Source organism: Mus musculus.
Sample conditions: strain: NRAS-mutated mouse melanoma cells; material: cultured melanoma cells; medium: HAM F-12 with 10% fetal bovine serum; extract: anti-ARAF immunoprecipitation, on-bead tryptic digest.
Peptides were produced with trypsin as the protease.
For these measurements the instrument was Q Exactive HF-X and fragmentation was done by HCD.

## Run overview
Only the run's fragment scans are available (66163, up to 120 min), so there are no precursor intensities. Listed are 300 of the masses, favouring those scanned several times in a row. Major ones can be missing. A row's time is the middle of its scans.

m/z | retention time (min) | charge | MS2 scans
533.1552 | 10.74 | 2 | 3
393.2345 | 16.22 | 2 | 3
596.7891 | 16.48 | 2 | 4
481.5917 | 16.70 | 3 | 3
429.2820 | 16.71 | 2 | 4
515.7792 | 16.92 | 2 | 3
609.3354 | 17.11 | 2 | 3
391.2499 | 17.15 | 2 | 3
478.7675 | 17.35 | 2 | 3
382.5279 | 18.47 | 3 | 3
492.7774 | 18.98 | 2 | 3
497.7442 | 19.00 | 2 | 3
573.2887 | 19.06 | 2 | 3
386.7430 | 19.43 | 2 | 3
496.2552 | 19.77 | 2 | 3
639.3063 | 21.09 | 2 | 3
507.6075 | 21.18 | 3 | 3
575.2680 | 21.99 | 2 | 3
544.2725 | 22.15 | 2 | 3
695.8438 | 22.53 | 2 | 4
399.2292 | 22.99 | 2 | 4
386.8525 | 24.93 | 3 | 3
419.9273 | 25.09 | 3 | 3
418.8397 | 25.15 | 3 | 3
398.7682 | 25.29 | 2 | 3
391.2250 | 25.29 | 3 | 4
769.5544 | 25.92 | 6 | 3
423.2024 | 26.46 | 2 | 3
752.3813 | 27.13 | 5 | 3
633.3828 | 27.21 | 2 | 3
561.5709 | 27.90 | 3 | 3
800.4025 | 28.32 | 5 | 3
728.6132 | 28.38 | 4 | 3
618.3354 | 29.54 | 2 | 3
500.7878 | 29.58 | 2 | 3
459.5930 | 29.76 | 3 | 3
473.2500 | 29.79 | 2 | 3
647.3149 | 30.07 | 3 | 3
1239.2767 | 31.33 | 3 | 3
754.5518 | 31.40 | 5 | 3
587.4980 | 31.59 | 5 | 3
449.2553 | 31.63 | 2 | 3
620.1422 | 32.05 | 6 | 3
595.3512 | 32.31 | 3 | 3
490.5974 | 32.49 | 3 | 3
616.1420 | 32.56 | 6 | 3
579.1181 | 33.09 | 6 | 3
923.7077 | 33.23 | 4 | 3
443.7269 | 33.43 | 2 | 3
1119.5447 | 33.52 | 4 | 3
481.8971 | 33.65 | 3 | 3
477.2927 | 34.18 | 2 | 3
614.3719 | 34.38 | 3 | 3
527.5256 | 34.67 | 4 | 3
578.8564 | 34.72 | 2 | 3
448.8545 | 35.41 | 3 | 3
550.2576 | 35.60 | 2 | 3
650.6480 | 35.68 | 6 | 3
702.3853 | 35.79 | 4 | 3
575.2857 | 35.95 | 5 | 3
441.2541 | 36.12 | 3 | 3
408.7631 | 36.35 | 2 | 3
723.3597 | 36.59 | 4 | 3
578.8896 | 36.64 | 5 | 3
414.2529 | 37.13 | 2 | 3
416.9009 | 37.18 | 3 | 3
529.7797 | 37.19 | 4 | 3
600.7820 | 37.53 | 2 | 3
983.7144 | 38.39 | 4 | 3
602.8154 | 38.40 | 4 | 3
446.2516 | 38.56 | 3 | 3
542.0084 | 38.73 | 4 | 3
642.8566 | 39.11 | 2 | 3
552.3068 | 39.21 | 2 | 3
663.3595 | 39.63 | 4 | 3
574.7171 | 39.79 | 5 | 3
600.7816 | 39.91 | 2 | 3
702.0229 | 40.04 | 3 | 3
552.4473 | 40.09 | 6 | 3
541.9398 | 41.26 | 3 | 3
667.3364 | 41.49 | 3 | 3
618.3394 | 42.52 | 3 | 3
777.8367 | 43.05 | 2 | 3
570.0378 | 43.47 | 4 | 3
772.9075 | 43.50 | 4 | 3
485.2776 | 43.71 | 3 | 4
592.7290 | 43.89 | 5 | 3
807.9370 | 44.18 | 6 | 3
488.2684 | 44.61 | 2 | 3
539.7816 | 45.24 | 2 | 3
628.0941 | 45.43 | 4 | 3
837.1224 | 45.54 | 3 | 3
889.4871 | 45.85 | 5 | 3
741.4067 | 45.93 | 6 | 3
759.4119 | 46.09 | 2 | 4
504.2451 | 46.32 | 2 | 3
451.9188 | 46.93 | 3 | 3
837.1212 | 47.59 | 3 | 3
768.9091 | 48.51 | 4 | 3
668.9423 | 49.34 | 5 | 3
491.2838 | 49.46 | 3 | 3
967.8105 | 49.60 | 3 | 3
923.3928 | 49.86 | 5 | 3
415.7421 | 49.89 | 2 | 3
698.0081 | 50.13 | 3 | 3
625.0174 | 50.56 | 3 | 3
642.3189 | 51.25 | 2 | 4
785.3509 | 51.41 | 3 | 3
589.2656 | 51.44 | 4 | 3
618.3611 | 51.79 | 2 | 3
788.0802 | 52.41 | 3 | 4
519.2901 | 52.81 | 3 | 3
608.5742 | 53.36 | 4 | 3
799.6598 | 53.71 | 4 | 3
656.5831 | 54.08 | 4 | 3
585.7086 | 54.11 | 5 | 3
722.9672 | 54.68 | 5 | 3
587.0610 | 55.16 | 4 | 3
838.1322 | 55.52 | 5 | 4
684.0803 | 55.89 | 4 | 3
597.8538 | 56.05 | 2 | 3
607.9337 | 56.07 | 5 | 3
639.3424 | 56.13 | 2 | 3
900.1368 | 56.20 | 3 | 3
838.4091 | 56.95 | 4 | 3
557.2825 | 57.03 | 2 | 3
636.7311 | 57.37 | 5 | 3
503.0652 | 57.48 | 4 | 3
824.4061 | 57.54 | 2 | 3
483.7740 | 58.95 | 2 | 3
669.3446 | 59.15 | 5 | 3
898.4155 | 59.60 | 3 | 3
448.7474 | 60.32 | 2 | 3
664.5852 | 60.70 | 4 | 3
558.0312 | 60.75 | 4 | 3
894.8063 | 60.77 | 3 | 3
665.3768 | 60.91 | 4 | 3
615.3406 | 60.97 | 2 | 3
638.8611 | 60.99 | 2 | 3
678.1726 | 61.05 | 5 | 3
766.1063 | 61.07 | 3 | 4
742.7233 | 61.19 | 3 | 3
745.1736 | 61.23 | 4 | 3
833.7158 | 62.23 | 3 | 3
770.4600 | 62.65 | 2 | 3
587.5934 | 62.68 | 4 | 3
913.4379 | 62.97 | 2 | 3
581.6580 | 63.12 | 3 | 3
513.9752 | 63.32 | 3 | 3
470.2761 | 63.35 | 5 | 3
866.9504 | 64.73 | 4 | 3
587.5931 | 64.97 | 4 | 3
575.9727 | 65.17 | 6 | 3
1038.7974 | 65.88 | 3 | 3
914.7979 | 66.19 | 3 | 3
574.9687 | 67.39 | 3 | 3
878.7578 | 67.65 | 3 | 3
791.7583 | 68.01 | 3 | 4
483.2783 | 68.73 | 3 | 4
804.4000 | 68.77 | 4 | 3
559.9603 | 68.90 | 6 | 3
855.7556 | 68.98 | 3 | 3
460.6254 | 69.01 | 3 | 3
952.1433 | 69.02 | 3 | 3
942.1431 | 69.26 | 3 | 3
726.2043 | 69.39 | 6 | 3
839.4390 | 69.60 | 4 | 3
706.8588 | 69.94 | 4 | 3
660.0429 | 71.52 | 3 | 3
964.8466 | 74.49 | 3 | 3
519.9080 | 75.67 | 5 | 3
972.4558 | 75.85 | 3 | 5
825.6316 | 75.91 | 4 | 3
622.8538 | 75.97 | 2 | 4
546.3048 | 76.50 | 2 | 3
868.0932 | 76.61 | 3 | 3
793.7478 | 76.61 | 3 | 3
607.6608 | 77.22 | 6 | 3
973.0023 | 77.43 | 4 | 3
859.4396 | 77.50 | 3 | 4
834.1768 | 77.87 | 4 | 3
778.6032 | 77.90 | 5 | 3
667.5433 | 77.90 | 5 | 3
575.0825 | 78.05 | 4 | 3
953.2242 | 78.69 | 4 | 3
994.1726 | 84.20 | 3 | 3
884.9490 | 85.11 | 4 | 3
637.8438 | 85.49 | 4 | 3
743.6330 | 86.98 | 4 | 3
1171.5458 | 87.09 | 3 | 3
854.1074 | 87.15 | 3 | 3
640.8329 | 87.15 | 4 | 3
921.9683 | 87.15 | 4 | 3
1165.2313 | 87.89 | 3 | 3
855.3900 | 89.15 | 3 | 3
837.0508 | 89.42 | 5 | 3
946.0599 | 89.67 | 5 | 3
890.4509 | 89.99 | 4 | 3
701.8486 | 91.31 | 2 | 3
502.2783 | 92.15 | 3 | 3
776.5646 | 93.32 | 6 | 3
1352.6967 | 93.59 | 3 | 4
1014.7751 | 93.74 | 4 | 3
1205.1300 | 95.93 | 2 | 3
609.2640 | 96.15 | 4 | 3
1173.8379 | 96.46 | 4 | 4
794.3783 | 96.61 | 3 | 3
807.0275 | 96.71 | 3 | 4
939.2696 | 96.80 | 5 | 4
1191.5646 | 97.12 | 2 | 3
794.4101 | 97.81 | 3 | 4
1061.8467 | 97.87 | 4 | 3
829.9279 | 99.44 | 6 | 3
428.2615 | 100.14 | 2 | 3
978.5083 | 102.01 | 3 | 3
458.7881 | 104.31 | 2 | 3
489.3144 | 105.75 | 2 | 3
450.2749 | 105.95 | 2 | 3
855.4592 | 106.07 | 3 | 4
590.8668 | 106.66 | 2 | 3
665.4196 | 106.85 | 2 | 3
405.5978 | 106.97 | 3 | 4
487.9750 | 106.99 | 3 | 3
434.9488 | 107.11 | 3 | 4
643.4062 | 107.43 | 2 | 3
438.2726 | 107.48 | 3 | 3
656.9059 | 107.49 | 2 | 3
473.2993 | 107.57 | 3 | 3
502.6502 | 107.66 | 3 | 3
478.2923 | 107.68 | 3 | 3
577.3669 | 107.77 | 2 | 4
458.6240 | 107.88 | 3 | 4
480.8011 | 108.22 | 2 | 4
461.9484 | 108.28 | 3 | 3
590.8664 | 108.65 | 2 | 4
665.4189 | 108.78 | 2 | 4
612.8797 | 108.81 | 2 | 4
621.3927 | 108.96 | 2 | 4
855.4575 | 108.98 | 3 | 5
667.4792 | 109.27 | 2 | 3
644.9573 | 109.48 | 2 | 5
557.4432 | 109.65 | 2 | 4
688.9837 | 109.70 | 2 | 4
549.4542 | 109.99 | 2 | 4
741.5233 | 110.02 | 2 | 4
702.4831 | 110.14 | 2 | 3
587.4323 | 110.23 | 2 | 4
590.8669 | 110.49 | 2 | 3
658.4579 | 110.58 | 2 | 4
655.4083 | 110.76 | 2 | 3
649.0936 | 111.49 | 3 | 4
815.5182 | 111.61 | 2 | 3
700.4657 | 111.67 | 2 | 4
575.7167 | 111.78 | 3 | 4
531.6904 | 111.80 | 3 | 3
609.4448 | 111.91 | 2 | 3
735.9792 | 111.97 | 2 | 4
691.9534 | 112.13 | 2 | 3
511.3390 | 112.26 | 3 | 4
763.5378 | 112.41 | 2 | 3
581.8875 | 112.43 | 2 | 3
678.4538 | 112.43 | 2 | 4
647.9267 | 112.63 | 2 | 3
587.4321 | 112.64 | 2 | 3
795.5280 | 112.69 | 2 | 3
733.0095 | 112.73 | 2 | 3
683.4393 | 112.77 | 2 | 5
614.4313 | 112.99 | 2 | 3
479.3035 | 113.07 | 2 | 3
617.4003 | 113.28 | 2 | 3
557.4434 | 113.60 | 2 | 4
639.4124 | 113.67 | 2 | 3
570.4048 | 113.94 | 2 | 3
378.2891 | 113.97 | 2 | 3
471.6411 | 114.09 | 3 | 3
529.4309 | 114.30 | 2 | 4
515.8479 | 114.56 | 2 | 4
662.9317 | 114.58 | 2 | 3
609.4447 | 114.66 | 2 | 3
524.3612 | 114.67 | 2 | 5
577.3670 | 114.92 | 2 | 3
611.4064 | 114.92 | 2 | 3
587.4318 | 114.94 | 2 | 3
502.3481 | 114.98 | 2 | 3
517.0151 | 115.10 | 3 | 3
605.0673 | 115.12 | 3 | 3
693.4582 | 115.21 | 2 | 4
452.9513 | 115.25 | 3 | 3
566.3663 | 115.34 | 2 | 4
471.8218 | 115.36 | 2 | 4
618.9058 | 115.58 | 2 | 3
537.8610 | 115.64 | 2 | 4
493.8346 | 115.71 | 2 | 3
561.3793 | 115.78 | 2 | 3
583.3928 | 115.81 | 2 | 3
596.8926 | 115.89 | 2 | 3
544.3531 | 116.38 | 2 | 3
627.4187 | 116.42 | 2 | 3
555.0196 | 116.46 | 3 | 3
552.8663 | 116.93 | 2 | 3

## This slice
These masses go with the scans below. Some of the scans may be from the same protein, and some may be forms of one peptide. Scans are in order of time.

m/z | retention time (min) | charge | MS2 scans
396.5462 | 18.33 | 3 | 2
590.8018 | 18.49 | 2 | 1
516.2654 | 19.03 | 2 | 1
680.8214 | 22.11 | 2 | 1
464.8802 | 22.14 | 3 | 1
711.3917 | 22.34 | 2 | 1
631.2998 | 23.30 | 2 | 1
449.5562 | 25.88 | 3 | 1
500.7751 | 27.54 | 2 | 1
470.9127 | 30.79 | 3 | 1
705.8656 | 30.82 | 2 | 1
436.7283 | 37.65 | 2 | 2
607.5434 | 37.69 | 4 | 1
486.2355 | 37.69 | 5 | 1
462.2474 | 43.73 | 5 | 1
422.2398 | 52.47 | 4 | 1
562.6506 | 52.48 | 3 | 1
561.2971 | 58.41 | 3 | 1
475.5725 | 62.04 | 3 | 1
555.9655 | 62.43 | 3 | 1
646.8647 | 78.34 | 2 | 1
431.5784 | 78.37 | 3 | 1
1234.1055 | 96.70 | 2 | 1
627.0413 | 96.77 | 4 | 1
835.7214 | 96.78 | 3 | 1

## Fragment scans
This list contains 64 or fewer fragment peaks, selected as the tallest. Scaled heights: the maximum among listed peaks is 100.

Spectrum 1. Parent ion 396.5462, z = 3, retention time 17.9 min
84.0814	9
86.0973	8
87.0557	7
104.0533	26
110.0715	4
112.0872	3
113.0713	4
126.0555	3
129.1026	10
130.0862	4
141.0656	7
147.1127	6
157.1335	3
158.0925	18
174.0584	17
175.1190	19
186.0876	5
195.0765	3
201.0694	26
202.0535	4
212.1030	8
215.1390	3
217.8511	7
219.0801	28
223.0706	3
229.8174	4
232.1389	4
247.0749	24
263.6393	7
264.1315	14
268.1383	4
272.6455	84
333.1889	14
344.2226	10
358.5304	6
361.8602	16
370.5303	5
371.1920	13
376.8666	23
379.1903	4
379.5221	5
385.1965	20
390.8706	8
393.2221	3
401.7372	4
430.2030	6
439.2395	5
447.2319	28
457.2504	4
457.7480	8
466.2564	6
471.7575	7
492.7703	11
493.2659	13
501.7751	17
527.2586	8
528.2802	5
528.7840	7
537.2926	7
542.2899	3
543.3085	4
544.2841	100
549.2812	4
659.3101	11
Assignment: NAAEDRISRR
Conf.: confident, 99%
Close rivals: none
Marked peaks:
| m/z | ion |
|---|---|
| 86.10 | L/I immonium |
| 87.06 | a1 |
| 112.09 | R-NH3 immonium |
| 158.09 | a2 |
| 175.12 | y1 |
| 186.09 | b2 |
| 344.22 | y5++ |
| 358.53 | y9+++ |
| 390.87 | prec-NH3+++ |
| 393.22 | y6-NH3++ |
| 401.74 | y6++ |
| 457.25 | y7-H2O++ |
| 457.75 | y7-NH3++ |
| 466.26 | y7++ |
| 492.77 | y8-H2O++ |
| 493.27 | y8-NH3++ |
| 501.78 | y8++ |
| 528.78 | y9-NH3++ |
| 537.29 | y9++ |

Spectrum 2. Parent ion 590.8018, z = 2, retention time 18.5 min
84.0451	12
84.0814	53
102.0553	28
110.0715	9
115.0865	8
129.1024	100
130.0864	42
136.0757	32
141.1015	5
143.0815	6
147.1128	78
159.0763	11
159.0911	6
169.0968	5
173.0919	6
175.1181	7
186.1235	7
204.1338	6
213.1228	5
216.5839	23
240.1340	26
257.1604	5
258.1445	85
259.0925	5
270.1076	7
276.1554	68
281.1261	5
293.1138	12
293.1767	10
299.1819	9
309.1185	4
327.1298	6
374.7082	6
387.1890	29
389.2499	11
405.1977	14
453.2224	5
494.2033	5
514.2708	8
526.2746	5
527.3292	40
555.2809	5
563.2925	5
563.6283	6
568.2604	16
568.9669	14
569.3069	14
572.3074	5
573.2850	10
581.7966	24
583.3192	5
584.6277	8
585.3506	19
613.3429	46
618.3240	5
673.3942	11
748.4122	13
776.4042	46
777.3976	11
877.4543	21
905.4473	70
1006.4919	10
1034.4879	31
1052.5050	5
Assignment: AARQSVYEEK
Conf.: confident, 99%
Close rivals: none
Marked peaks:
| m/z | ion |
|---|---|
| 84.05 | E-H2O immonium |
| 84.08 | K-NH3 immonium |
| 102.06 | E immonium |
| 115.09 | a2 |
| 129.10 | y1-H2O |
| 130.09 | y1-NH3 |
| 136.08 | Y immonium |
| 143.08 | b2 |
| 147.11 | y1 |
| 258.14 | y2-H2O |
| 259.09 | int EE |
| 276.16 | y2 |
| 293.11 | int YE |
| 299.18 | b3 |
| 387.19 | y3-H2O |
| 405.20 | y3 |
| 453.22 | b8++ |
| 514.27 | b5 |
| 555.28 | y9++ |
| 568.26 | y4 |
| 581.80 | prec-H2O++ |
| 613.34 | b6 |
| 748.41 | a7 |
| 776.40 | b7 |
| 877.45 | a8 |
| 905.45 | b8 |
| 1006.49 | a9 |
| 1034.49 | b9 |

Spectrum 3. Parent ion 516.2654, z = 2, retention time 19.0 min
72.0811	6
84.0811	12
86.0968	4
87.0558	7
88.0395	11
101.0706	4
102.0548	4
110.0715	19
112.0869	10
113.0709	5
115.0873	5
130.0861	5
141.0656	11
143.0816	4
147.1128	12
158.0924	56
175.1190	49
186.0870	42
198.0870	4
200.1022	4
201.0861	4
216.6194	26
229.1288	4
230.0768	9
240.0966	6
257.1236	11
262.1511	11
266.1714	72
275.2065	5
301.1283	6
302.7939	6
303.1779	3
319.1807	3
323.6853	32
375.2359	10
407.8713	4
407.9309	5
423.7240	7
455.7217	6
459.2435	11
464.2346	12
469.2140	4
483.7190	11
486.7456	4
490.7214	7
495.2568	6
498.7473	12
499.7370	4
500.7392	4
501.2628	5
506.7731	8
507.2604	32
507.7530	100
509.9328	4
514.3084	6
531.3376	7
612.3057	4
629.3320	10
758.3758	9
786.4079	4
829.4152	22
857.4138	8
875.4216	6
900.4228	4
Compared with scan 1, the neutral mass is about 156.10 Da lighter. Shared peaks include scan 1's b2 and y1. Moved by the same mass, divided by the ion's charge: scan 1's y5++ to 266.17 (y4++ here), y6++ to 323.69 (y5++ here), y8++ to 423.72 (y7++ here), y9++ to 459.24 (y8++ here).
Assignment: NAAEDRISR
Conf.: confident, 99%
Close rivals: none
Marked peaks:
| m/z | ion |
|---|---|
| 86.10 | L/I immonium |
| 87.06 | a1 |
| 88.04 | D immonium |
| 102.05 | E immonium |
| 112.09 | R-NH3 immonium |
| 115.09 | int AA-CO |
| 143.08 | int AA |
| 158.09 | a2 |
| 175.12 | y1 |
| 186.09 | b2 |
| 201.09 | int AE |
| 229.13 | a3 |
| 240.10 | b3-NH3 |
| 257.12 | b3 |
| 262.15 | y2 |
| 266.17 | y4++ |
| 323.69 | y5++ |
| 375.24 | y3 |
| 423.72 | y7++ |
| 459.24 | y8++ |
| 507.26 | prec-H2O++ |
| 507.75 | prec-NH3++ |
| 514.31 | y4-NH3 |
| 531.34 | y4 |
| 629.33 | y5-NH3 |
| 758.38 | y6-NH3 |
| 829.42 | y7-NH3 |
| 857.41 | b8 |

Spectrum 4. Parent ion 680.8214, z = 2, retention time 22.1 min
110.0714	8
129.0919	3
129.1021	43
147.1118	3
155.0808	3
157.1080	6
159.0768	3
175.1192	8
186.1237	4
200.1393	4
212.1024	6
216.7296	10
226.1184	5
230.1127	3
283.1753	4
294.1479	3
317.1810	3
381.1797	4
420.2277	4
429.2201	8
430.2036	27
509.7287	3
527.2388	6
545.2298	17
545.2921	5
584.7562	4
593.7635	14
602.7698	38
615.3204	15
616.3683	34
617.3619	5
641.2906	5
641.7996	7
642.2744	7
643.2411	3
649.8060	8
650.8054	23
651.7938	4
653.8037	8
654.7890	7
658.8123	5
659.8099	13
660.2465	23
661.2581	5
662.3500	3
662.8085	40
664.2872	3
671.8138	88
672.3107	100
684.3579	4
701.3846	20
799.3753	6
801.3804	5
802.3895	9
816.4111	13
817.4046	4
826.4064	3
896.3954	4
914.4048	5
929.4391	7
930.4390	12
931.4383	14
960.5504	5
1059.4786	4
Assignment: RGTDDDRPSWR
Conf.: confident, 99%
Close rivals: none
Marked peaks:
| m/z | ion |
|---|---|
| 157.11 | y1-H2O |
| 159.08 | int GT |
| 175.12 | y1 |
| 430.20 | b4 |
| 545.23 | b5 |
| 584.76 | b10-H2O++ |
| 593.76 | b10++ |
| 602.77 | y10++ |
| 671.81 | prec-H2O++ |
| 672.31 | prec-NH3++ |
| 684.36 | y5-NH3 |
| 701.38 | y5 |
| 799.38 | y6-NH3 |
| 816.41 | y6 |
| 896.40 | b8-NH3 |
| 914.40 | y7-NH3 |
| 931.44 | y7 |

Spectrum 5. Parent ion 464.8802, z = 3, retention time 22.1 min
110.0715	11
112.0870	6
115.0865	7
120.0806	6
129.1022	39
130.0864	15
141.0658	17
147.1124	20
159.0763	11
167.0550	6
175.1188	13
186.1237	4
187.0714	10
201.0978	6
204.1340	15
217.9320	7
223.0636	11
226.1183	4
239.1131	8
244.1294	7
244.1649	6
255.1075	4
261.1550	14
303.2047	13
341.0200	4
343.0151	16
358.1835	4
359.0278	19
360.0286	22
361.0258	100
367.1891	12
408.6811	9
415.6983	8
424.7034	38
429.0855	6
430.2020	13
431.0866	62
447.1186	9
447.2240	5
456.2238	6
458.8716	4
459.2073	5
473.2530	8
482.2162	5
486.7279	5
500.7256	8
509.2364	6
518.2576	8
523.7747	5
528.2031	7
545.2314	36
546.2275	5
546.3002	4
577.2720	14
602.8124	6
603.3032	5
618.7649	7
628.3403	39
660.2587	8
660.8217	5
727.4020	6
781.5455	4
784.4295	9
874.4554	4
Compared with scan 4, the neutral mass is about 31.99 Da heavier. Recurring here: scan 4's b4, b5 and y1. Shifted by that mass, divided by the ion's charge: that scan's y10++ to 618.76.
Assignment: RGTDDDRPSW[+31.9898]R
Conf.: probable, 90%
Close rivals: none
Marked peaks:
| m/z | ion |
|---|---|
| 112.09 | R-NH3 immonium |
| 175.12 | y1 |
| 358.18 | y5-H2O++ |
| 367.19 | y5++ |
| 408.68 | b7++ |
| 415.70 | y6-H2O++ |
| 424.70 | y6++ |
| 430.20 | b4 |
| 458.87 | prec-H2O+++ |
| 459.21 | prec-NH3+++ |
| 482.22 | y7++ |
| 500.73 | b9++ |
| 528.20 | b5-NH3 |
| 545.23 | b5 |
| 577.27 | y4 |
| 618.76 | y10++ |
| 660.26 | b6 |

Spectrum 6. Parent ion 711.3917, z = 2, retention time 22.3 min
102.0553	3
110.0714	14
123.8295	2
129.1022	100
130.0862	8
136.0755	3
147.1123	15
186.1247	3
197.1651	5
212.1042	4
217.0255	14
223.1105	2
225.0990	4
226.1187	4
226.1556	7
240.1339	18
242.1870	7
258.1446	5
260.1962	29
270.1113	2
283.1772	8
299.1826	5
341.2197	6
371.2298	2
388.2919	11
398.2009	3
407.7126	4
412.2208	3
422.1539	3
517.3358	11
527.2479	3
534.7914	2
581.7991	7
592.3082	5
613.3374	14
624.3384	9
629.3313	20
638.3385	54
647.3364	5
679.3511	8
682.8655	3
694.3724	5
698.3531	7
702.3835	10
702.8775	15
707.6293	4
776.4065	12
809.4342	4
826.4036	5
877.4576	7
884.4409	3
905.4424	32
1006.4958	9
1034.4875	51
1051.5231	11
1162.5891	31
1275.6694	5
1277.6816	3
Relative to scan 2, this peptide measures about 241.18 Da heavier. Shared peaks include scan 2's b3, b6, b7, b8, b9 and y1. Shifted by that mass: that scan's y2 to 517.34 (y4 here), y4 to 809.43 (y6 here).
Assignment: AARQSVYEEKLK
Conf.: confident, 99%
Close rivals: none
Marked peaks:
| m/z | ion |
|---|---|
| 102.06 | E immonium |
| 129.10 | y1-H2O |
| 130.09 | y1-NH3 |
| 136.08 | Y immonium |
| 147.11 | y1 |
| 240.13 | int EK-H2O |
| 242.19 | y2-H2O |
| 258.14 | int EK |
| 260.20 | y2 |
| 299.18 | b3 |
| 371.23 | int EKL |
| 388.29 | y3 |
| 422.15 | int YEE |
| 517.34 | y4 |
| 581.80 | b10++ |
| 613.34 | b6 |
| 629.33 | b11-H2O++ |
| 638.34 | b11++ |
| 702.38 | prec-H2O++ |
| 702.88 | prec-NH3++ |
| 776.41 | b7 |
| 809.43 | y6 |
| 877.46 | a8 |
| 905.44 | b8 |
| 1006.50 | a9 |
| 1034.49 | b9 |
| 1162.59 | b10 |
| 1275.67 | b11 |

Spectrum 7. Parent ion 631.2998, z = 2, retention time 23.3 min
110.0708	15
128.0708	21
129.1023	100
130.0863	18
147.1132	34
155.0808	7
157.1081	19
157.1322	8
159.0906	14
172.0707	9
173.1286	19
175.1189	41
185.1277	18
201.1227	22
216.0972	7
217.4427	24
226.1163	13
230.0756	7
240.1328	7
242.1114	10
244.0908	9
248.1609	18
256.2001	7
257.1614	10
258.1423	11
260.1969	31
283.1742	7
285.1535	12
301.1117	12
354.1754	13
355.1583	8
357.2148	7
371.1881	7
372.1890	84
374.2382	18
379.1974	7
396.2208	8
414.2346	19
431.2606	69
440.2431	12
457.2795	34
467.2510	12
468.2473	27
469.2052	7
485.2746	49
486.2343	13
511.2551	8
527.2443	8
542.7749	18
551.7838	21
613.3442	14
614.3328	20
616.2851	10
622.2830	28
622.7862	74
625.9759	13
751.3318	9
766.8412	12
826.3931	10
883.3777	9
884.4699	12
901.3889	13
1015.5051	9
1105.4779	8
Assignment: RGPAEESSSWR
Conf.: confident, 99%
Close rivals: none
Marked peaks:
| m/z | ion |
|---|---|
| 157.11 | y1-H2O |
| 159.09 | W immonium |
| 175.12 | y1 |
| 355.16 | b7-H2O++ |
| 511.26 | b5 |
| 622.28 | y5 |
| 622.79 | prec-NH3++ |
| 751.33 | y6 |
| 883.38 | b9-H2O |
| 901.39 | b9 |
| 1105.48 | y10 |

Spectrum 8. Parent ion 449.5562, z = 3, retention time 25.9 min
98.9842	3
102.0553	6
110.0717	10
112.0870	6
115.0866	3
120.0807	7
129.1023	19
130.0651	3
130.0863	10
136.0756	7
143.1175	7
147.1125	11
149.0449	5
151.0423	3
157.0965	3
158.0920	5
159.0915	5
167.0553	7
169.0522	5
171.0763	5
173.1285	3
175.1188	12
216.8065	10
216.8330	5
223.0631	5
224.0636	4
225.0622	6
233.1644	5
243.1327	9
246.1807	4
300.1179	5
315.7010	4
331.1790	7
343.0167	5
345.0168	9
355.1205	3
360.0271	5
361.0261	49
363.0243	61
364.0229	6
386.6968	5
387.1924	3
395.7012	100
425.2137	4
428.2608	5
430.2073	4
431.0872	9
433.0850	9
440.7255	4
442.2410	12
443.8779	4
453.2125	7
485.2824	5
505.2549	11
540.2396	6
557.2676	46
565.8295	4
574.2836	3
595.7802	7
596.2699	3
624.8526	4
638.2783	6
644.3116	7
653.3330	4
Assignment: RGLDDERGSWR
Conf.: confident, 99%
Close rivals: none
Marked peaks:
| m/z | ion |
|---|---|
| 102.06 | E immonium |
| 112.09 | R-NH3 immonium |
| 158.09 | y1-NH3 |
| 159.09 | W immonium |
| 175.12 | y1 |
| 331.18 | y5++ |
| 386.70 | y6-H2O++ |
| 387.19 | y6-NH3++ |
| 395.70 | y6++ |
| 425.21 | b4-NH3 |
| 430.21 | int ERGS |
| 442.24 | b4 |
| 443.88 | prec-NH3+++ |
| 453.21 | y7++ |
| 505.25 | y4 |
| 540.24 | b5-NH3 |
| 557.27 | b5 |
| 595.78 | y10++ |

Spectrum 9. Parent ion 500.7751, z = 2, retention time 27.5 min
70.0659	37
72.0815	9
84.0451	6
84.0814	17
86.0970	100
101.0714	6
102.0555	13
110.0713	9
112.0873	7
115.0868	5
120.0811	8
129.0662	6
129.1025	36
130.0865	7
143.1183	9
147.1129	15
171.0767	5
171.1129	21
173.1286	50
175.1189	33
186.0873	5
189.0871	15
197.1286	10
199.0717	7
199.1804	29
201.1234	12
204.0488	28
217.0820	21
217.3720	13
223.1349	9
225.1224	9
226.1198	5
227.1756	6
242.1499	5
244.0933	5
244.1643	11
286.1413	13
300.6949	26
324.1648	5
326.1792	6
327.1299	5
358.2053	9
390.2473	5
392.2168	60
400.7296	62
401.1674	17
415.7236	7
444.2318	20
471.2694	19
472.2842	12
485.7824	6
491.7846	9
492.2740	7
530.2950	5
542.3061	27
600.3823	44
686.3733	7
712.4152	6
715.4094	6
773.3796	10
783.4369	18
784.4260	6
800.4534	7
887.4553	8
Assignment: LGDDPLSRK
Conf.: confident, 99%
Close rivals: none
Marked peaks:
| m/z | ion |
|---|---|
| 70.07 | P immonium |
| 84.08 | K-NH3 immonium |
| 86.10 | L/I immonium |
| 112.09 | R-NH3 immonium |
| 129.10 | y1-H2O |
| 130.09 | y1-NH3 |
| 143.12 | a2 |
| 147.11 | y1 |
| 171.11 | b2 |
| 286.14 | b3 |
| 300.69 | y5++ |
| 358.21 | y6++ |
| 390.25 | y3 |
| 401.17 | b4 |
| 415.72 | y7++ |
| 444.23 | y8++ |
| 600.38 | y5 |
| 715.41 | y6 |
| 887.46 | y8 |

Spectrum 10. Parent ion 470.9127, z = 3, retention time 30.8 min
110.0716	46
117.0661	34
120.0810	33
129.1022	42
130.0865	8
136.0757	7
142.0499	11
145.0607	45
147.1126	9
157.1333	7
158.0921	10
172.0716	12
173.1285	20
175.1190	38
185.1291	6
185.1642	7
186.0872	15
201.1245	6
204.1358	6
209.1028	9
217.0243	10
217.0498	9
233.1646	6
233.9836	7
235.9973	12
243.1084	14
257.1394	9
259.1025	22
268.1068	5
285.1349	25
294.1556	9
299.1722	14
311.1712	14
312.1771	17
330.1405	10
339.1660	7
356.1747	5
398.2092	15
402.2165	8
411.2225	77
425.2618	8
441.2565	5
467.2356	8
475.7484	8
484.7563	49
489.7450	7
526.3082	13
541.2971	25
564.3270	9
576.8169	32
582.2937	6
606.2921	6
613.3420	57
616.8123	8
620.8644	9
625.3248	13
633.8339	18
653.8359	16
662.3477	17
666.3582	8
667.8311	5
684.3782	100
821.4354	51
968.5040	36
Assignment: SGNALFHASTLHR
Conf.: confident, 99%
Close rivals: none
Marked peaks:
| m/z | ion |
|---|---|
| 110.07 | H immonium |
| 117.07 | a2 |
| 120.08 | F immonium |
| 145.06 | b2 |
| 157.13 | int AL-CO |
| 158.09 | y1-NH3 |
| 172.07 | int GN |
| 175.12 | y1 |
| 185.13 | int AL |
| 186.09 | int NA |
| 209.10 | int HA |
| 243.11 | int GNA |
| 257.14 | int FH-CO |
| 259.10 | b3 |
| 285.13 | int FH |
| 299.17 | int NAL |
| 312.18 | y2 |
| 330.14 | b4 |
| 402.22 | y7-H2O++ |
| 411.22 | y7++ |
| 425.26 | y3 |
| 475.75 | y8-H2O++ |
| 484.76 | y8++ |
| 526.31 | y4 |
| 541.30 | y9++ |
| 576.82 | y10++ |
| 613.34 | y5 |
| 625.32 | y11-NH3++ |
| 633.83 | y11++ |
| 653.84 | y12-NH3++ |
| 662.35 | y12++ |
| 684.38 | y6 |
| 821.44 | y7 |
| 968.50 | y8 |

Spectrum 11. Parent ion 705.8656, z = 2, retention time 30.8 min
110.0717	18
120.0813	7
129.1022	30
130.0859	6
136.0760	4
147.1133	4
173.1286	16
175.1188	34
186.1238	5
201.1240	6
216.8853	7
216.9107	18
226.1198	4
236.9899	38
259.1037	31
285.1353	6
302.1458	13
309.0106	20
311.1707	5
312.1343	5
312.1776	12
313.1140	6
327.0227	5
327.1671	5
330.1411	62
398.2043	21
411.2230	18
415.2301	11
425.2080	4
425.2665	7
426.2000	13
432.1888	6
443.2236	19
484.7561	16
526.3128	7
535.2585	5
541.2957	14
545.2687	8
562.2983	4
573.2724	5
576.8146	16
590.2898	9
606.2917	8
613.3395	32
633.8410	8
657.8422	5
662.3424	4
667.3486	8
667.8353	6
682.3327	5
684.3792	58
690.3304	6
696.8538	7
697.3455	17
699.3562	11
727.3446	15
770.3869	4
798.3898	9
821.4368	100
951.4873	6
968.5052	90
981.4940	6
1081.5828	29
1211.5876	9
Same neutral mass as scan 10, in a different charge state and at about the same time. Shared peaks include that scan's y7, y7++, y8, y8++, y9++, y10++, y11++ and y12++.
Assignment: SGNALFHASTLHR
Conf.: confident, 99%
Close rivals: none
Marked peaks:
| m/z | ion |
|---|---|
| 110.07 | H immonium |
| 120.08 | F immonium |
| 175.12 | y1 |
| 259.10 | b3 |
| 285.14 | int FH |
| 302.15 | a4 |
| 312.13 | b4-H2O |
| 312.18 | y2 |
| 313.11 | b4-NH3 |
| 330.14 | b4 |
| 411.22 | y7++ |
| 415.23 | a5 |
| 425.21 | b5-H2O |
| 425.27 | y3 |
| 426.20 | b5-NH3 |
| 443.22 | b5 |
| 484.76 | y8++ |
| 526.31 | y4 |
| 541.30 | y9++ |
| 562.30 | a6 |
| 573.27 | b6-NH3 |
| 576.81 | y10++ |
| 590.29 | b6 |
| 613.34 | y5 |
| 633.84 | y11++ |
| 662.34 | y12++ |
| 667.35 | y6-NH3 |
| 684.38 | y6 |
| 696.85 | prec-H2O++ |
| 697.35 | prec-NH3++ |
| 699.36 | a7 |
| 727.34 | b7 |
| 798.39 | b8 |
| 821.44 | y7 |
| 951.49 | y8-NH3 |
| 968.51 | y8 |
| 1081.58 | y9 |

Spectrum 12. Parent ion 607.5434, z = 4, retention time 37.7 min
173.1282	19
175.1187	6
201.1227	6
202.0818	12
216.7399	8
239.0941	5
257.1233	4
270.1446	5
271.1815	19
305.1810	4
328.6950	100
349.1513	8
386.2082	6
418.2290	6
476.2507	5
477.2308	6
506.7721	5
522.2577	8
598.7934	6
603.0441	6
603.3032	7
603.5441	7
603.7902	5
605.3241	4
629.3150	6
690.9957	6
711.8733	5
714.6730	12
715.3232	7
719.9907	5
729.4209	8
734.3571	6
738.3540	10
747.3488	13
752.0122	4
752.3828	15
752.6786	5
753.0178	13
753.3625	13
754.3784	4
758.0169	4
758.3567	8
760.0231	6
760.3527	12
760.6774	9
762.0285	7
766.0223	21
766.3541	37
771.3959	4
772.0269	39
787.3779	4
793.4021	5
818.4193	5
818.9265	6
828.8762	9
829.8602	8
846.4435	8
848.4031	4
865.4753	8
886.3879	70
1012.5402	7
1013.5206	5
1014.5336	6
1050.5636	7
Assignment: LGGDDEERESSLRPDDDRIPR
Conf.: probable, 90%
Close rivals: none
Marked peaks:
| m/z | ion |
|---|---|
| 173.13 | int SL-CO |
| 175.12 | y1 |
| 201.12 | int SL |
| 271.18 | y4++ |
| 328.70 | y5++ |
| 386.21 | y6++ |
| 418.23 | y10+++ |
| 476.25 | y12+++ |
| 603.04 | prec-H2O++++ |
| 753.02 | y19+++ |
| 754.38 | y6-NH3 |
| 772.03 | y20+++ |
| 828.88 | b15++ |
| 886.39 | b16++ |
Likely also present: SNFLFKGDGTK, 2+, precursor 607.31. Ions: b2 202.08, y3 305.18, b3 349.15, y5 477.23, y6 605.32, y8 865.48, y9 1012.54

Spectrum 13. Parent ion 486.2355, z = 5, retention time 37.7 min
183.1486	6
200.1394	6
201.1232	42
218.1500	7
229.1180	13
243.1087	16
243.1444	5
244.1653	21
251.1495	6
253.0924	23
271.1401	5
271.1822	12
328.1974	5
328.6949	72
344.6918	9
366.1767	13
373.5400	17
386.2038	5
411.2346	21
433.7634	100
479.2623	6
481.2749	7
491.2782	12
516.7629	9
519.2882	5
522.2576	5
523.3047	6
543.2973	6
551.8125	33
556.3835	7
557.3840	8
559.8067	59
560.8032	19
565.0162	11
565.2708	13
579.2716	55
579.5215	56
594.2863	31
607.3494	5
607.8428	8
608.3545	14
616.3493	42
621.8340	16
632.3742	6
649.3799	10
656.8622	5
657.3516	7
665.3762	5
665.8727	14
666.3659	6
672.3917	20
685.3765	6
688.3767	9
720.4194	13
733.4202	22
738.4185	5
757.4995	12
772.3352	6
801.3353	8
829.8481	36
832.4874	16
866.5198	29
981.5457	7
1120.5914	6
Same neutral mass as scan 12, at another charge and at about the same time. Shared peaks include scan 12's y4++, y5++ and y6++.
Assignment: LGGDDEERESSLRPDDDRIPR
Conf.: possible, 60%
Close rivals: something else (possible, 40%)
Marked peaks:
| m/z | ion |
|---|---|
| 200.14 | a3 |
| 271.18 | y4++ |
| 328.69 | y5++ |
| 386.20 | y6++ |
Likely also present: AGNLGGGVVTIERSK, 3+, precursor 486.61. Ions: b3 243.11, y4 519.29, y5 632.37, y6 733.42, y7 832.49

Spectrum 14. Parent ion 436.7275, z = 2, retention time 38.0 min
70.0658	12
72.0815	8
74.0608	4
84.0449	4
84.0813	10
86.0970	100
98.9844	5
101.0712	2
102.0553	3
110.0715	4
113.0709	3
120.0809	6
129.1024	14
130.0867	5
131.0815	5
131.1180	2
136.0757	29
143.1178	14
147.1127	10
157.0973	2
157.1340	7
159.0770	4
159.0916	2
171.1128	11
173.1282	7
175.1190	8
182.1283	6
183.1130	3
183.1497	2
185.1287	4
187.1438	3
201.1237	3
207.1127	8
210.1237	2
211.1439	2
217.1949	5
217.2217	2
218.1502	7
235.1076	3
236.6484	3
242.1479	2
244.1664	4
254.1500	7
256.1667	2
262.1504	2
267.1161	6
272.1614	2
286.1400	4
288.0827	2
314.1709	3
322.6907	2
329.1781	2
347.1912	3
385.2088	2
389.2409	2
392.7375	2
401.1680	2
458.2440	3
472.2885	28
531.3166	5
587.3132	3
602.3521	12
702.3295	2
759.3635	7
Against scan 9, this peptide measures about 128.10 Da lighter. Shared peaks include that scan's b2, b3 and b4. Moved by the same mass, divided by the ion's charge: scan 9's y3 to 262.15 (y2 here), y5 to 472.29 (y4 here), y5++ to 236.65 (y4++ here), y6 to 587.31 (y5 here), y8 to 759.36 (y7 here).
Assignment: LGDDPLSR
Conf.: confident, 99%
Close rivals: none
Marked peaks:
| m/z | ion |
|---|---|
| 70.07 | P immonium |
| 86.10 | L/I immonium |
| 143.12 | a2 |
| 171.11 | b2 |
| 173.13 | int LS-CO |
| 175.12 | y1 |
| 183.11 | int LS-H2O |
| 183.15 | int PL-CO |
| 201.12 | int LS |
| 211.14 | int PL |
| 236.65 | y4++ |
| 262.15 | y2 |
| 286.14 | b3 |
| 288.08 | int GDD |
| 401.17 | b4 |
| 472.29 | y4 |
| 587.31 | y5 |
| 759.36 | y7 |
Likely also present: ASIAALEAK, 2+, precursor 437.26. Ions: y1 147.11, b2 159.08, y2 218.15, b3 272.16, y3 347.19, y5 531.32, y6 602.35

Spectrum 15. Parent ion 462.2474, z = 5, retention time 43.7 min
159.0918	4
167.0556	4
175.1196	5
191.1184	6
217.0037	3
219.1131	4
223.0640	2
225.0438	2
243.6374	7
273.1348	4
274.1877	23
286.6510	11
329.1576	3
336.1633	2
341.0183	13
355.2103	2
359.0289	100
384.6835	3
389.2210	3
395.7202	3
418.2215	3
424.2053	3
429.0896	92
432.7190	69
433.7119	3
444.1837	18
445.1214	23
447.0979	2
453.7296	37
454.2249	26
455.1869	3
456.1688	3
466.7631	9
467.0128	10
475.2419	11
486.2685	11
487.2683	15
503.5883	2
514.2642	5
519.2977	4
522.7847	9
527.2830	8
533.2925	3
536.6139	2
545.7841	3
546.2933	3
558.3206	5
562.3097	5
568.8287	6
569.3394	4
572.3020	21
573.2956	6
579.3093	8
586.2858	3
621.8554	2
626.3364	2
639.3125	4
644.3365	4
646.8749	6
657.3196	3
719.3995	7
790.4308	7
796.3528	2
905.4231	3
Assignment: RGDDARPGPWRPFVKPGGWR
Conf.: probable, 90%
Close rivals: none
Marked peaks:
| m/z | ion |
|---|---|
| 159.09 | W immonium |
| 175.12 | y1 |
| 286.65 | y5++ |
| 329.16 | b3 |
| 336.16 | b6++ |
| 418.22 | y3 |
| 444.18 | b4 |
| 475.24 | y4 |
| 503.59 | b13+++ |
| 536.61 | b14+++ |
| 546.29 | y14+++ |
| 572.30 | y5 |
| 579.31 | b15+++ |
| 905.42 | b9-NH3 |
Likely also present: QQTDIAVNWAGGLHHAK, 4+, precursor 462.24. Ions: y3 355.21, b5 586.29, b6 657.32, y7 719.40, y8 790.43

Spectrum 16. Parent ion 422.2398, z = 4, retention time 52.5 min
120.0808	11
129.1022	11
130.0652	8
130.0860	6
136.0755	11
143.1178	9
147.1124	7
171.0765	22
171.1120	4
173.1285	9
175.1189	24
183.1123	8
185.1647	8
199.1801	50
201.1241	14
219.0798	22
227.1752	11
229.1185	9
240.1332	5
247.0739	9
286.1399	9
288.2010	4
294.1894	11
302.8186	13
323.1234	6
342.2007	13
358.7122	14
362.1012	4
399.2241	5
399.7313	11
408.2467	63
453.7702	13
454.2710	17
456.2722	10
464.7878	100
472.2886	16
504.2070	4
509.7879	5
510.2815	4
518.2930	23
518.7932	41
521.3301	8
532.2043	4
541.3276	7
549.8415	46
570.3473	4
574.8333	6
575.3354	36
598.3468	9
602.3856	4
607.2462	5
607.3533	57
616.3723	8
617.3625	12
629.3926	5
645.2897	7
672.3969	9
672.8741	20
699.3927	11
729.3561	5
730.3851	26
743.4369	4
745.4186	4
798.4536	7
Assignment: LLDMDGIIVEKQRR
Conf.: confident, 99%
Close rivals: none
Marked peaks:
| m/z | ion |
|---|---|
| 143.12 | int GI-CO |
| 171.11 | int GI |
| 175.12 | y1 |
| 199.18 | a2 |
| 201.12 | int LD-CO |
| 219.08 | int DM-CO |
| 227.18 | b2 |
| 229.12 | int LD |
| 247.07 | int DM |
| 286.14 | int DGI |
| 294.19 | y4++ |
| 342.20 | b3 |
| 358.71 | y5++ |
| 362.10 | int DMD |
| 399.22 | int DGII |
| 399.73 | y6-NH3++ |
| 408.25 | y6++ |
| 456.27 | y7-NH3++ |
| 464.79 | y7++ |
| 521.33 | y8++ |
| 541.33 | y9-NH3++ |
| 549.84 | y9++ |
| 570.35 | y4-NH3 |
| 598.35 | y10-H2O++ |
| 607.35 | y10++ |
| 645.29 | b6 |
| 672.87 | y11++ |
| 699.39 | y5-NH3 |
| 730.39 | y12++ |
| 798.45 | y6-NH3 |

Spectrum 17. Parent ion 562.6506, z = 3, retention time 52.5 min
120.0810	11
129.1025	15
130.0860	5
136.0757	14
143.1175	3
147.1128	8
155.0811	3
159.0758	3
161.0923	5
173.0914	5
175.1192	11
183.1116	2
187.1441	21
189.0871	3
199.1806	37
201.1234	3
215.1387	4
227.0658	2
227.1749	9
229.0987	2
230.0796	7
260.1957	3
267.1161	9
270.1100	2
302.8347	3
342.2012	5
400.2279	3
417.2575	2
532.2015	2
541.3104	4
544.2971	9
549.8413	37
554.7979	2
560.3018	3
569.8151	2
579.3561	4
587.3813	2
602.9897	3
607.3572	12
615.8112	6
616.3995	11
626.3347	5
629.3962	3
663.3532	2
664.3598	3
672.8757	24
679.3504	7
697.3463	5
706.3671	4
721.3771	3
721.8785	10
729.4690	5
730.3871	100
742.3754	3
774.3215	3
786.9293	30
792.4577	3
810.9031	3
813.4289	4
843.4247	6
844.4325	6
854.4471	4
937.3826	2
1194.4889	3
The same neutral mass as scan 16, in a different charge state and at about the same time. Shared peaks include that scan's b2, b3, y1, y9++, y10++, y11++ and y12++.
Assignment: LLDMDGIIVEKQRR
Conf.: confident, 99%
Close rivals: none
Marked peaks:
| m/z | ion |
|---|---|
| 175.12 | y1 |
| 199.18 | a2 |
| 227.17 | b2 |
| 342.20 | b3 |
| 549.84 | y9++ |
| 587.38 | y4 |
| 607.36 | y10++ |
| 664.36 | y11-NH3++ |
| 672.88 | y11++ |
| 721.38 | y12-H2O++ |
| 721.88 | y12-NH3++ |
| 730.39 | y12++ |
| 786.93 | y13++ |

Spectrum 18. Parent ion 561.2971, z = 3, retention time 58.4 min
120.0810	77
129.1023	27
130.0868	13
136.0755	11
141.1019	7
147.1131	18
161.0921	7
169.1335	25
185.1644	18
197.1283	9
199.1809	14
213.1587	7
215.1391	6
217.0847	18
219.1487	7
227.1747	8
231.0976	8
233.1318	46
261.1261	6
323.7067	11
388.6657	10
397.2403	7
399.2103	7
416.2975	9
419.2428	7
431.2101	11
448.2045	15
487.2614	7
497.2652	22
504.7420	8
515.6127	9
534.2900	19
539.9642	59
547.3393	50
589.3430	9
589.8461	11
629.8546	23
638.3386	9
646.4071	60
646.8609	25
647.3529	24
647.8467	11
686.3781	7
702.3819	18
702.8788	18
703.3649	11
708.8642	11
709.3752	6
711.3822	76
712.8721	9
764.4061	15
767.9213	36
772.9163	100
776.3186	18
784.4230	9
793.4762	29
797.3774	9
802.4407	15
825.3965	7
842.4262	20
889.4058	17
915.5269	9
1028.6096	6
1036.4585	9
Assignment: M[+15.9949]LEDRDLFVMRLK
Conf.: confident, 99%
Close rivals: none
Marked peaks:
| m/z | ion |
|---|---|
| 120.08 | F immonium |
| 129.10 | y1-H2O |
| 130.09 | y1-NH3 |
| 147.11 | y1 |
| 197.13 | b2-CH4SO |
| 233.13 | a2 |
| 261.13 | b2 |
| 323.71 | y5++ |
| 388.67 | b6++ |
| 397.24 | y6++ |
| 416.30 | y3 |
| 539.96 | prec-CH4SO+++ |
| 547.34 | y4 |
| 589.34 | y9++ |
| 589.85 | y9++ 13C |
| 646.41 | y5 |
| 646.86 | y10++ |
| 702.38 | y11-H2O++ |
| 702.88 | y11-H2O++ 13C |
| 711.38 | y11++ |
| 767.92 | y12++ |
| 776.32 | b6 |
| 793.48 | y6 |
| 889.41 | b7 |

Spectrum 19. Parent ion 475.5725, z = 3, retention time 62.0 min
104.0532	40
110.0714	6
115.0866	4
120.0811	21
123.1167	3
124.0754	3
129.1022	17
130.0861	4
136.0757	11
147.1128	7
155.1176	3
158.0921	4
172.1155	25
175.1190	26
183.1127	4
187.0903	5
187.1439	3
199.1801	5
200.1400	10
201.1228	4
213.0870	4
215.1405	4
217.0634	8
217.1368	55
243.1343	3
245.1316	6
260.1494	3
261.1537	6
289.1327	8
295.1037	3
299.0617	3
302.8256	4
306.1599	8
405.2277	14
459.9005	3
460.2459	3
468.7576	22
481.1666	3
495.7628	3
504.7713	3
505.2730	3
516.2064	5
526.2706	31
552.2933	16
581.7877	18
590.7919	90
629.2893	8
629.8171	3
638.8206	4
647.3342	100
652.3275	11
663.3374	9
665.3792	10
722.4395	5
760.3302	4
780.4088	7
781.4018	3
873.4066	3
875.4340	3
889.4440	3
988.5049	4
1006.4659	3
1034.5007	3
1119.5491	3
Assignment: MLEDRDLFVMR
Conf.: confident, 99%
Close rivals: none
Marked peaks:
| m/z | ion |
|---|---|
| 104.05 | M immonium |
| 120.08 | F immonium |
| 158.09 | y1-NH3 |
| 175.12 | y1 |
| 215.14 | int LE-CO |
| 217.14 | a2 |
| 243.13 | int LE |
| 245.13 | b2 |
| 289.13 | y2-NH3 |
| 306.16 | y2 |
| 405.23 | y3 |
| 460.25 | y7-NH3++ |
| 468.76 | y7++ |
| 516.21 | int EDRD |
| 526.27 | y8++ |
| 552.29 | y4 |
| 581.79 | y9-H2O++ |
| 590.79 | y9++ |
| 638.82 | y10-NH3++ |
| 647.33 | y10++ |
| 665.38 | y5 |
| 760.33 | b6 |
| 780.41 | y6 |
| 873.41 | b7 |
| 1034.50 | y8-NH3 |
| 1119.55 | b9 |

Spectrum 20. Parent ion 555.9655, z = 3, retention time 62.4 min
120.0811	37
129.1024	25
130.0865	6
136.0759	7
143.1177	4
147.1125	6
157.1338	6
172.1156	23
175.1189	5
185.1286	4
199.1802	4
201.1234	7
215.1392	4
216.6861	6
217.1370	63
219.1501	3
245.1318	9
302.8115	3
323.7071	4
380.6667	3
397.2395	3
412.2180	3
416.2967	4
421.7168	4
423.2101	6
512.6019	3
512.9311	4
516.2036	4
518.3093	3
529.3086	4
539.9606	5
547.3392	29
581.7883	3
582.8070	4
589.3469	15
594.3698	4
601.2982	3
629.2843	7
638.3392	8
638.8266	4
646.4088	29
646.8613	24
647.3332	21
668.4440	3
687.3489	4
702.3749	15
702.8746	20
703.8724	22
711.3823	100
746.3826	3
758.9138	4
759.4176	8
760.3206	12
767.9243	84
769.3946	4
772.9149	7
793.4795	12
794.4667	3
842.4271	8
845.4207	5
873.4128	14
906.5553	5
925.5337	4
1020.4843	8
Against scan 18, this peptide measures about 15.99 Da lighter. Recurring here: scan 18's y5, y5++, y6, y6++, y9++, y10++, y11++ and y12++. Shifted by that mass, divided by the ion's charge: scan 18's b2 to 245.13, b6 to 760.32, b6++ to 380.67, b7 to 873.41.
Assignment: MLEDRDLFVMRLK
Conf.: confident, 99%
Close rivals: none
Marked peaks:
| m/z | ion |
|---|---|
| 120.08 | F immonium |
| 129.10 | y1-H2O |
| 130.09 | y1-NH3 |
| 147.11 | y1 |
| 217.14 | a2 |
| 245.13 | b2 |
| 323.71 | y5++ |
| 380.67 | b6++ |
| 397.24 | y6++ |
| 416.30 | y3 |
| 516.20 | int EDRD |
| 547.34 | y4 |
| 589.35 | y9++ |
| 646.41 | y5 |
| 646.86 | y10++ |
| 702.37 | y11-H2O++ |
| 702.87 | y11-NH3++ |
| 711.38 | y11++ |
| 758.91 | y12-H2O++ |
| 759.42 | y12-NH3++ |
| 760.32 | b6 |
| 767.92 | y12++ |
| 793.48 | y6 |
| 845.42 | a7 |
| 873.41 | b7 |
| 906.56 | y7 |
| 1020.48 | b8 |

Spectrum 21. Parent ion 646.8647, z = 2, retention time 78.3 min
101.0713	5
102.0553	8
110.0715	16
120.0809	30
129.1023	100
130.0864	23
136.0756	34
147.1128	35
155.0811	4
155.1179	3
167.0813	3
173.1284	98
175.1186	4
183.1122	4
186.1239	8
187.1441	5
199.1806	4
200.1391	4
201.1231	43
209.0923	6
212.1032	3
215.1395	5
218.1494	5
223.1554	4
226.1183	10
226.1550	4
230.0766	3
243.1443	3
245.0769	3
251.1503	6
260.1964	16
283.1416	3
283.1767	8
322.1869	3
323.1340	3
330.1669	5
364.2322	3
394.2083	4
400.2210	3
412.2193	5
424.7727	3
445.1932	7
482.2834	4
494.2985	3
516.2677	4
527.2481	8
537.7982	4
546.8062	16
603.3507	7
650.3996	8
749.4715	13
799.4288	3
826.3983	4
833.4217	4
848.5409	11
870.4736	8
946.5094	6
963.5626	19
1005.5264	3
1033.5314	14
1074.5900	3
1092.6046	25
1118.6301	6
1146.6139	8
Assignment: SLEDVVRAYLK
Conf.: confident, 99%
Close rivals: none
Marked peaks:
| m/z | ion |
|---|---|
| 102.06 | E immonium |
| 129.10 | y1-H2O |
| 130.09 | y1-NH3 |
| 136.08 | Y immonium |
| 147.11 | y1 |
| 173.13 | a2 |
| 183.11 | b2-H2O |
| 201.12 | b2 |
| 245.08 | int ED |
| 260.20 | y2 |
| 330.17 | b3 |
| 400.22 | b7++ |
| 424.77 | y7++ |
| 445.19 | b4 |
| 482.28 | y8++ |
| 494.30 | y4 |
| 537.80 | y9-H2O++ |
| 546.81 | y9++ |
| 603.35 | y10++ |
| 650.40 | y5 |
| 749.47 | y6 |
| 799.43 | b7 |
| 848.54 | y7 |
| 870.47 | b8 |
| 963.56 | y8 |
| 1033.53 | b9 |
| 1074.59 | y9-H2O |
| 1092.60 | y9 |
| 1146.61 | b10 |

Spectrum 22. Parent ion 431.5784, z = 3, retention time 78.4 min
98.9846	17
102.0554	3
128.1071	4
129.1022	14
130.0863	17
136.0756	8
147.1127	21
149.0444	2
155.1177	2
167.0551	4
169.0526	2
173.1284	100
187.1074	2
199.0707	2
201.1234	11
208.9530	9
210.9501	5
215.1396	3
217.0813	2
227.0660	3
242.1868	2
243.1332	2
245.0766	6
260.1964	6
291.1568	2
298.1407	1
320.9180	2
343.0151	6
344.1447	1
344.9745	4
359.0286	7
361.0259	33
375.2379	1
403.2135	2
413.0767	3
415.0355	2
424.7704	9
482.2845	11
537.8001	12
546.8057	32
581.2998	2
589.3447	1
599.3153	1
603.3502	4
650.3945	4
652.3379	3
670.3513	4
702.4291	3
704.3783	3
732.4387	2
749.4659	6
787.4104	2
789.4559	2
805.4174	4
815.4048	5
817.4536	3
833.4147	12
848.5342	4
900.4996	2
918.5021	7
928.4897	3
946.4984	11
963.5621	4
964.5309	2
The same neutral mass as scan 21, in a different charge state and at about the same time. Shared peaks include that scan's y5, y6, y7, y7++, y8, y8++, y9++ and y10++.
Assignment: SLEDVVRAYLK
Conf.: confident, 99%
Close rivals: none
Marked peaks:
| m/z | ion |
|---|---|
| 102.06 | E immonium |
| 129.10 | y1-H2O |
| 130.09 | y1-NH3 |
| 136.08 | Y immonium |
| 147.11 | y1 |
| 173.13 | a2 |
| 201.12 | b2 |
| 215.14 | int LE-CO |
| 217.08 | int ED-CO |
| 227.07 | int ED-H2O |
| 242.19 | y2-H2O |
| 243.13 | int LE |
| 245.08 | int ED |
| 260.20 | y2 |
| 344.14 | int EDV |
| 375.24 | y6++ |
| 424.77 | y7++ |
| 482.28 | y8++ |
| 537.80 | y9-H2O++ |
| 546.81 | y9++ |
| 603.35 | y10++ |
| 650.39 | y5 |
| 732.44 | y6-NH3 |
| 749.47 | y6 |
| 848.53 | y7 |
| 963.56 | y8 |

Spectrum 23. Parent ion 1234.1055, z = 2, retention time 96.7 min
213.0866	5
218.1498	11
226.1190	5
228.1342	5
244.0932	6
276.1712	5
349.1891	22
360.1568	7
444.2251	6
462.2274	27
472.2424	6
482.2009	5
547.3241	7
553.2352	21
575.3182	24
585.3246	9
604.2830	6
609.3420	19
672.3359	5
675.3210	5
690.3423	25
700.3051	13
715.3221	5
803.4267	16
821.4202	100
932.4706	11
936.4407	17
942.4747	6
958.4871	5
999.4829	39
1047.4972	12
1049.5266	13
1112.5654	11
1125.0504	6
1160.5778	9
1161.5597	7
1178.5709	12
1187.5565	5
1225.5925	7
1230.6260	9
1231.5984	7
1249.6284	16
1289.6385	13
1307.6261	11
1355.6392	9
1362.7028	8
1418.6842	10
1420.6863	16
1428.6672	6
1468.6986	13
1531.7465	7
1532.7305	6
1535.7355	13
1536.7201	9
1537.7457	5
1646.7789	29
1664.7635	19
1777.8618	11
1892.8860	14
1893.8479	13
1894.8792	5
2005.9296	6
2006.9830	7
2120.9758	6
Assignment: AFKDIDIEDLEELDPDFIMAK
Conf.: confident, 99%
Close rivals: none
Marked peaks:
| m/z | ion |
|---|---|
| 213.09 | int DP |
| 218.15 | y2 |
| 276.17 | int FK |
| 349.19 | y3 |
| 360.16 | int PDF |
| 444.23 | b4-H2O |
| 462.23 | b4 |
| 472.24 | int KDID |
| 547.32 | a5 |
| 575.32 | b5 |
| 604.28 | int PDFIM |
| 609.34 | y5 |
| 672.34 | b6-H2O |
| 690.34 | b6 |
| 803.43 | b7 |
| 821.42 | y7 |
| 932.47 | b8 |
| 936.44 | y8 |
| 1047.50 | b9 |
| 1049.53 | y9 |
| 1125.05 | y19++ |
| 1160.58 | b10 |
| 1161.56 | y10-NH3 |
| 1178.57 | y10 |
| 1225.59 | prec-NH3++ |
| 1289.64 | b11 |
| 1307.63 | y11 |
| 1418.68 | b12 |
| 1420.69 | y12 |
| 1531.75 | b13 |
| 1535.74 | y13 |
| 1646.78 | b14 |
| 1664.76 | y14 |
| 1777.86 | y15 |
| 1892.89 | y16 |
| 2005.93 | b17 |
| 2120.98 | y18 |

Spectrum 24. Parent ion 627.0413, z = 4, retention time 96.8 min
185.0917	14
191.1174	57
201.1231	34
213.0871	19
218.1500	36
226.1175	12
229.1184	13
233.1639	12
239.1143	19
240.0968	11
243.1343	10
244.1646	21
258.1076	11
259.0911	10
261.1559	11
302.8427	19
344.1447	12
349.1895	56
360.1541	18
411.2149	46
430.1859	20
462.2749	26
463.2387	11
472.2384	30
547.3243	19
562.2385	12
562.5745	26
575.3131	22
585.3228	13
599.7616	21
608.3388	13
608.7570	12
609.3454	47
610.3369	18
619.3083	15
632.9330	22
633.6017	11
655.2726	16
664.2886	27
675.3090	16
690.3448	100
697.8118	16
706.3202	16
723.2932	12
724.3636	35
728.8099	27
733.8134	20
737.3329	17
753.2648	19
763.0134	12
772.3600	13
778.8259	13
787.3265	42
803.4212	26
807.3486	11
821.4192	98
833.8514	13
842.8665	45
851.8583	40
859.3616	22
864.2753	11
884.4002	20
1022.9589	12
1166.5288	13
Compared with scan 23, this peptide measures about 37.94 Da heavier. Recurring here: scan 23's b5, b6, b7, y2, y3, y5 and y7.
Assignment: AFKDIDIEDLEELDPDFIMAK + a calcium ion in place of two protons (+37.947 Da) (site open)
Conf.: probable, 90%
Close rivals: none
Marked peaks:
| m/z | ion |
|---|---|
| 185.09 | int DP-CO |
| 191.12 | a2 |
| 201.12 | y2-NH3 |
| 213.09 | int DP |
| 218.15 | y2 |
| 229.12 | int DI |
| 243.13 | int IE |
| 259.09 | int EE |
| 344.14 | int DID |
| 349.19 | y3 |
| 360.15 | int PDF |
| 411.21 | y7++ |
| 462.27 | y4 |
| 463.24 | int FIMA |
| 472.24 | int KDID |
| 547.32 | a5 |
| 575.31 | b5 |
| 599.76 | b10++ |
| 609.35 | y5 |
| 655.27 | b11-H2O++ |
| 664.29 | b11++ |
| 690.34 | b6 |
| 724.36 | y6 |
| 728.81 | b12++ |
| 763.01 | y19+++ |
| 778.83 | y13-NH3++ |
| 787.33 | y13++ |
| 803.42 | b7 |
| 821.42 | y7 |
| 833.85 | b14-H2O++ |
| 842.87 | b14++ |
| 851.86 | y14++ |

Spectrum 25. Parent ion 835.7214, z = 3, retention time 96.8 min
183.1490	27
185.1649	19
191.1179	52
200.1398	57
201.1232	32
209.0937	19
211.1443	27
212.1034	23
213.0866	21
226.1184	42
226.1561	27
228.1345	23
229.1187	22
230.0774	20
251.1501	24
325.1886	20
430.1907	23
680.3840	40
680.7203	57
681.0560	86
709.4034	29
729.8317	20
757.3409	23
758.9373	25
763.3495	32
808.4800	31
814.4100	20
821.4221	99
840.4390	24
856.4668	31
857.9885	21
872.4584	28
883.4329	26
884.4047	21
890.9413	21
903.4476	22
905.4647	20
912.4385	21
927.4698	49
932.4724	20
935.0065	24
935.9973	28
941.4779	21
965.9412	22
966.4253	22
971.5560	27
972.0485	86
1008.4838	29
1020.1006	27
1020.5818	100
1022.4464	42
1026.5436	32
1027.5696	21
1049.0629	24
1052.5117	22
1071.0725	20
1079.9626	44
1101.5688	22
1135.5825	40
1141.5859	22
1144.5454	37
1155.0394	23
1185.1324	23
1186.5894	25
Assignment: AFKDIDIEDLEELDPDFIMAK + a potassium ion in place of a proton (+37.956 Da) (site open)
Conf.: possible, 40%
Close rivals: something else (possible, 60%)
Marked peaks:
| m/z | ion |
|---|---|
| 191.12 | a2 |
| 200.14 | y2-H2O |
| 201.12 | y2-NH3 |
| 729.83 | y12++ |
| 821.42 | y7 |
| 932.47 | b8 |
| 1022.45 | b17++ |

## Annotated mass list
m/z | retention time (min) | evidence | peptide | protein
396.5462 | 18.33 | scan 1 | NAAEDRISRR | Eif3a
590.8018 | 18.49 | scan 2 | AARQSVYEEK | Eif3a
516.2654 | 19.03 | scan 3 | NAAEDRISR | Eif3a
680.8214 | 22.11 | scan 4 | RGTDDDRPSWR | Eif3a
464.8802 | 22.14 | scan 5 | RGTDDDRPSW[+31.9898]R | Eif3a
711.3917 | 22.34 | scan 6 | AARQSVYEEKLK | Eif3a
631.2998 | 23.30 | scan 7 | RGPAEESSSWR | Eif3a
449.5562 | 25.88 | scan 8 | RGLDDERGSWR | Eif3a
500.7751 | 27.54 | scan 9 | LGDDPLSRK | Eif3a
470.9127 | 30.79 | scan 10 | SGNALFHASTLHR | Eif3a
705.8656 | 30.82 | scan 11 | SGNALFHASTLHR | Eif3a
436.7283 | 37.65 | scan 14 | LGDDPLSR | Eif3a
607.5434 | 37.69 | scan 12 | LGGDDEERESSLRPDDDRIPR | Eif3a
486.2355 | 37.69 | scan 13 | LGGDDEERESSLRPDDDRIPR (uncertain) | Eif3a, if the peptide is right
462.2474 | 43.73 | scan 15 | RGDDARPGPWRPFVKPGGWR | Eif3a
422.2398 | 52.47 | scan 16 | LLDMDGIIVEKQRR | Eif3a
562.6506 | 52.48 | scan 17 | LLDMDGIIVEKQRR | Eif3a
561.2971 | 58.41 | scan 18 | M[+15.9949]LEDRDLFVMRLK | Eif3a
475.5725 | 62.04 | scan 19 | MLEDRDLFVMR | Eif3a
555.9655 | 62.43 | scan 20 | MLEDRDLFVMRLK | Eif3a
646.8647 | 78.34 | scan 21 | SLEDVVRAYLK | Eif3a
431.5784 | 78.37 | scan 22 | SLEDVVRAYLK | Eif3a
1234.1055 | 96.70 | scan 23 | AFKDIDIEDLEELDPDFIMAK | Eif3a
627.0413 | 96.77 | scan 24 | AFKDIDIEDLEELDPDFIMAK + a calcium ion in place of two protons (+37.947 Da) (site open) | Eif3a
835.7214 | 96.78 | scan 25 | AFKDIDIEDLEELDPDFIMAK with a potassium ion in place of a proton (+37.956 Da); the site is not settled (only a guess) | Eif3a, if the peptide is right

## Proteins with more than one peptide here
- Scans 1, 2, 3, 4, 5, 6, 7, 8, 9, 10, 11, 12, 14, 15, 16, 17, 18, 19, 20, 21, 22, 23 and 24: 17 peptides of Eukaryotic translation initiation factor 3 subunit A (Eif3a, P23116). These scans cover residues 85-95, 286-298, 341-354, 652-672, 753-777, 878-886, 939-959, 980-990, 1020-1030, 1092-1101, 1121-1140 and 1211-1221 of its 1344 residues. Scans 13 and 25 may belong here too.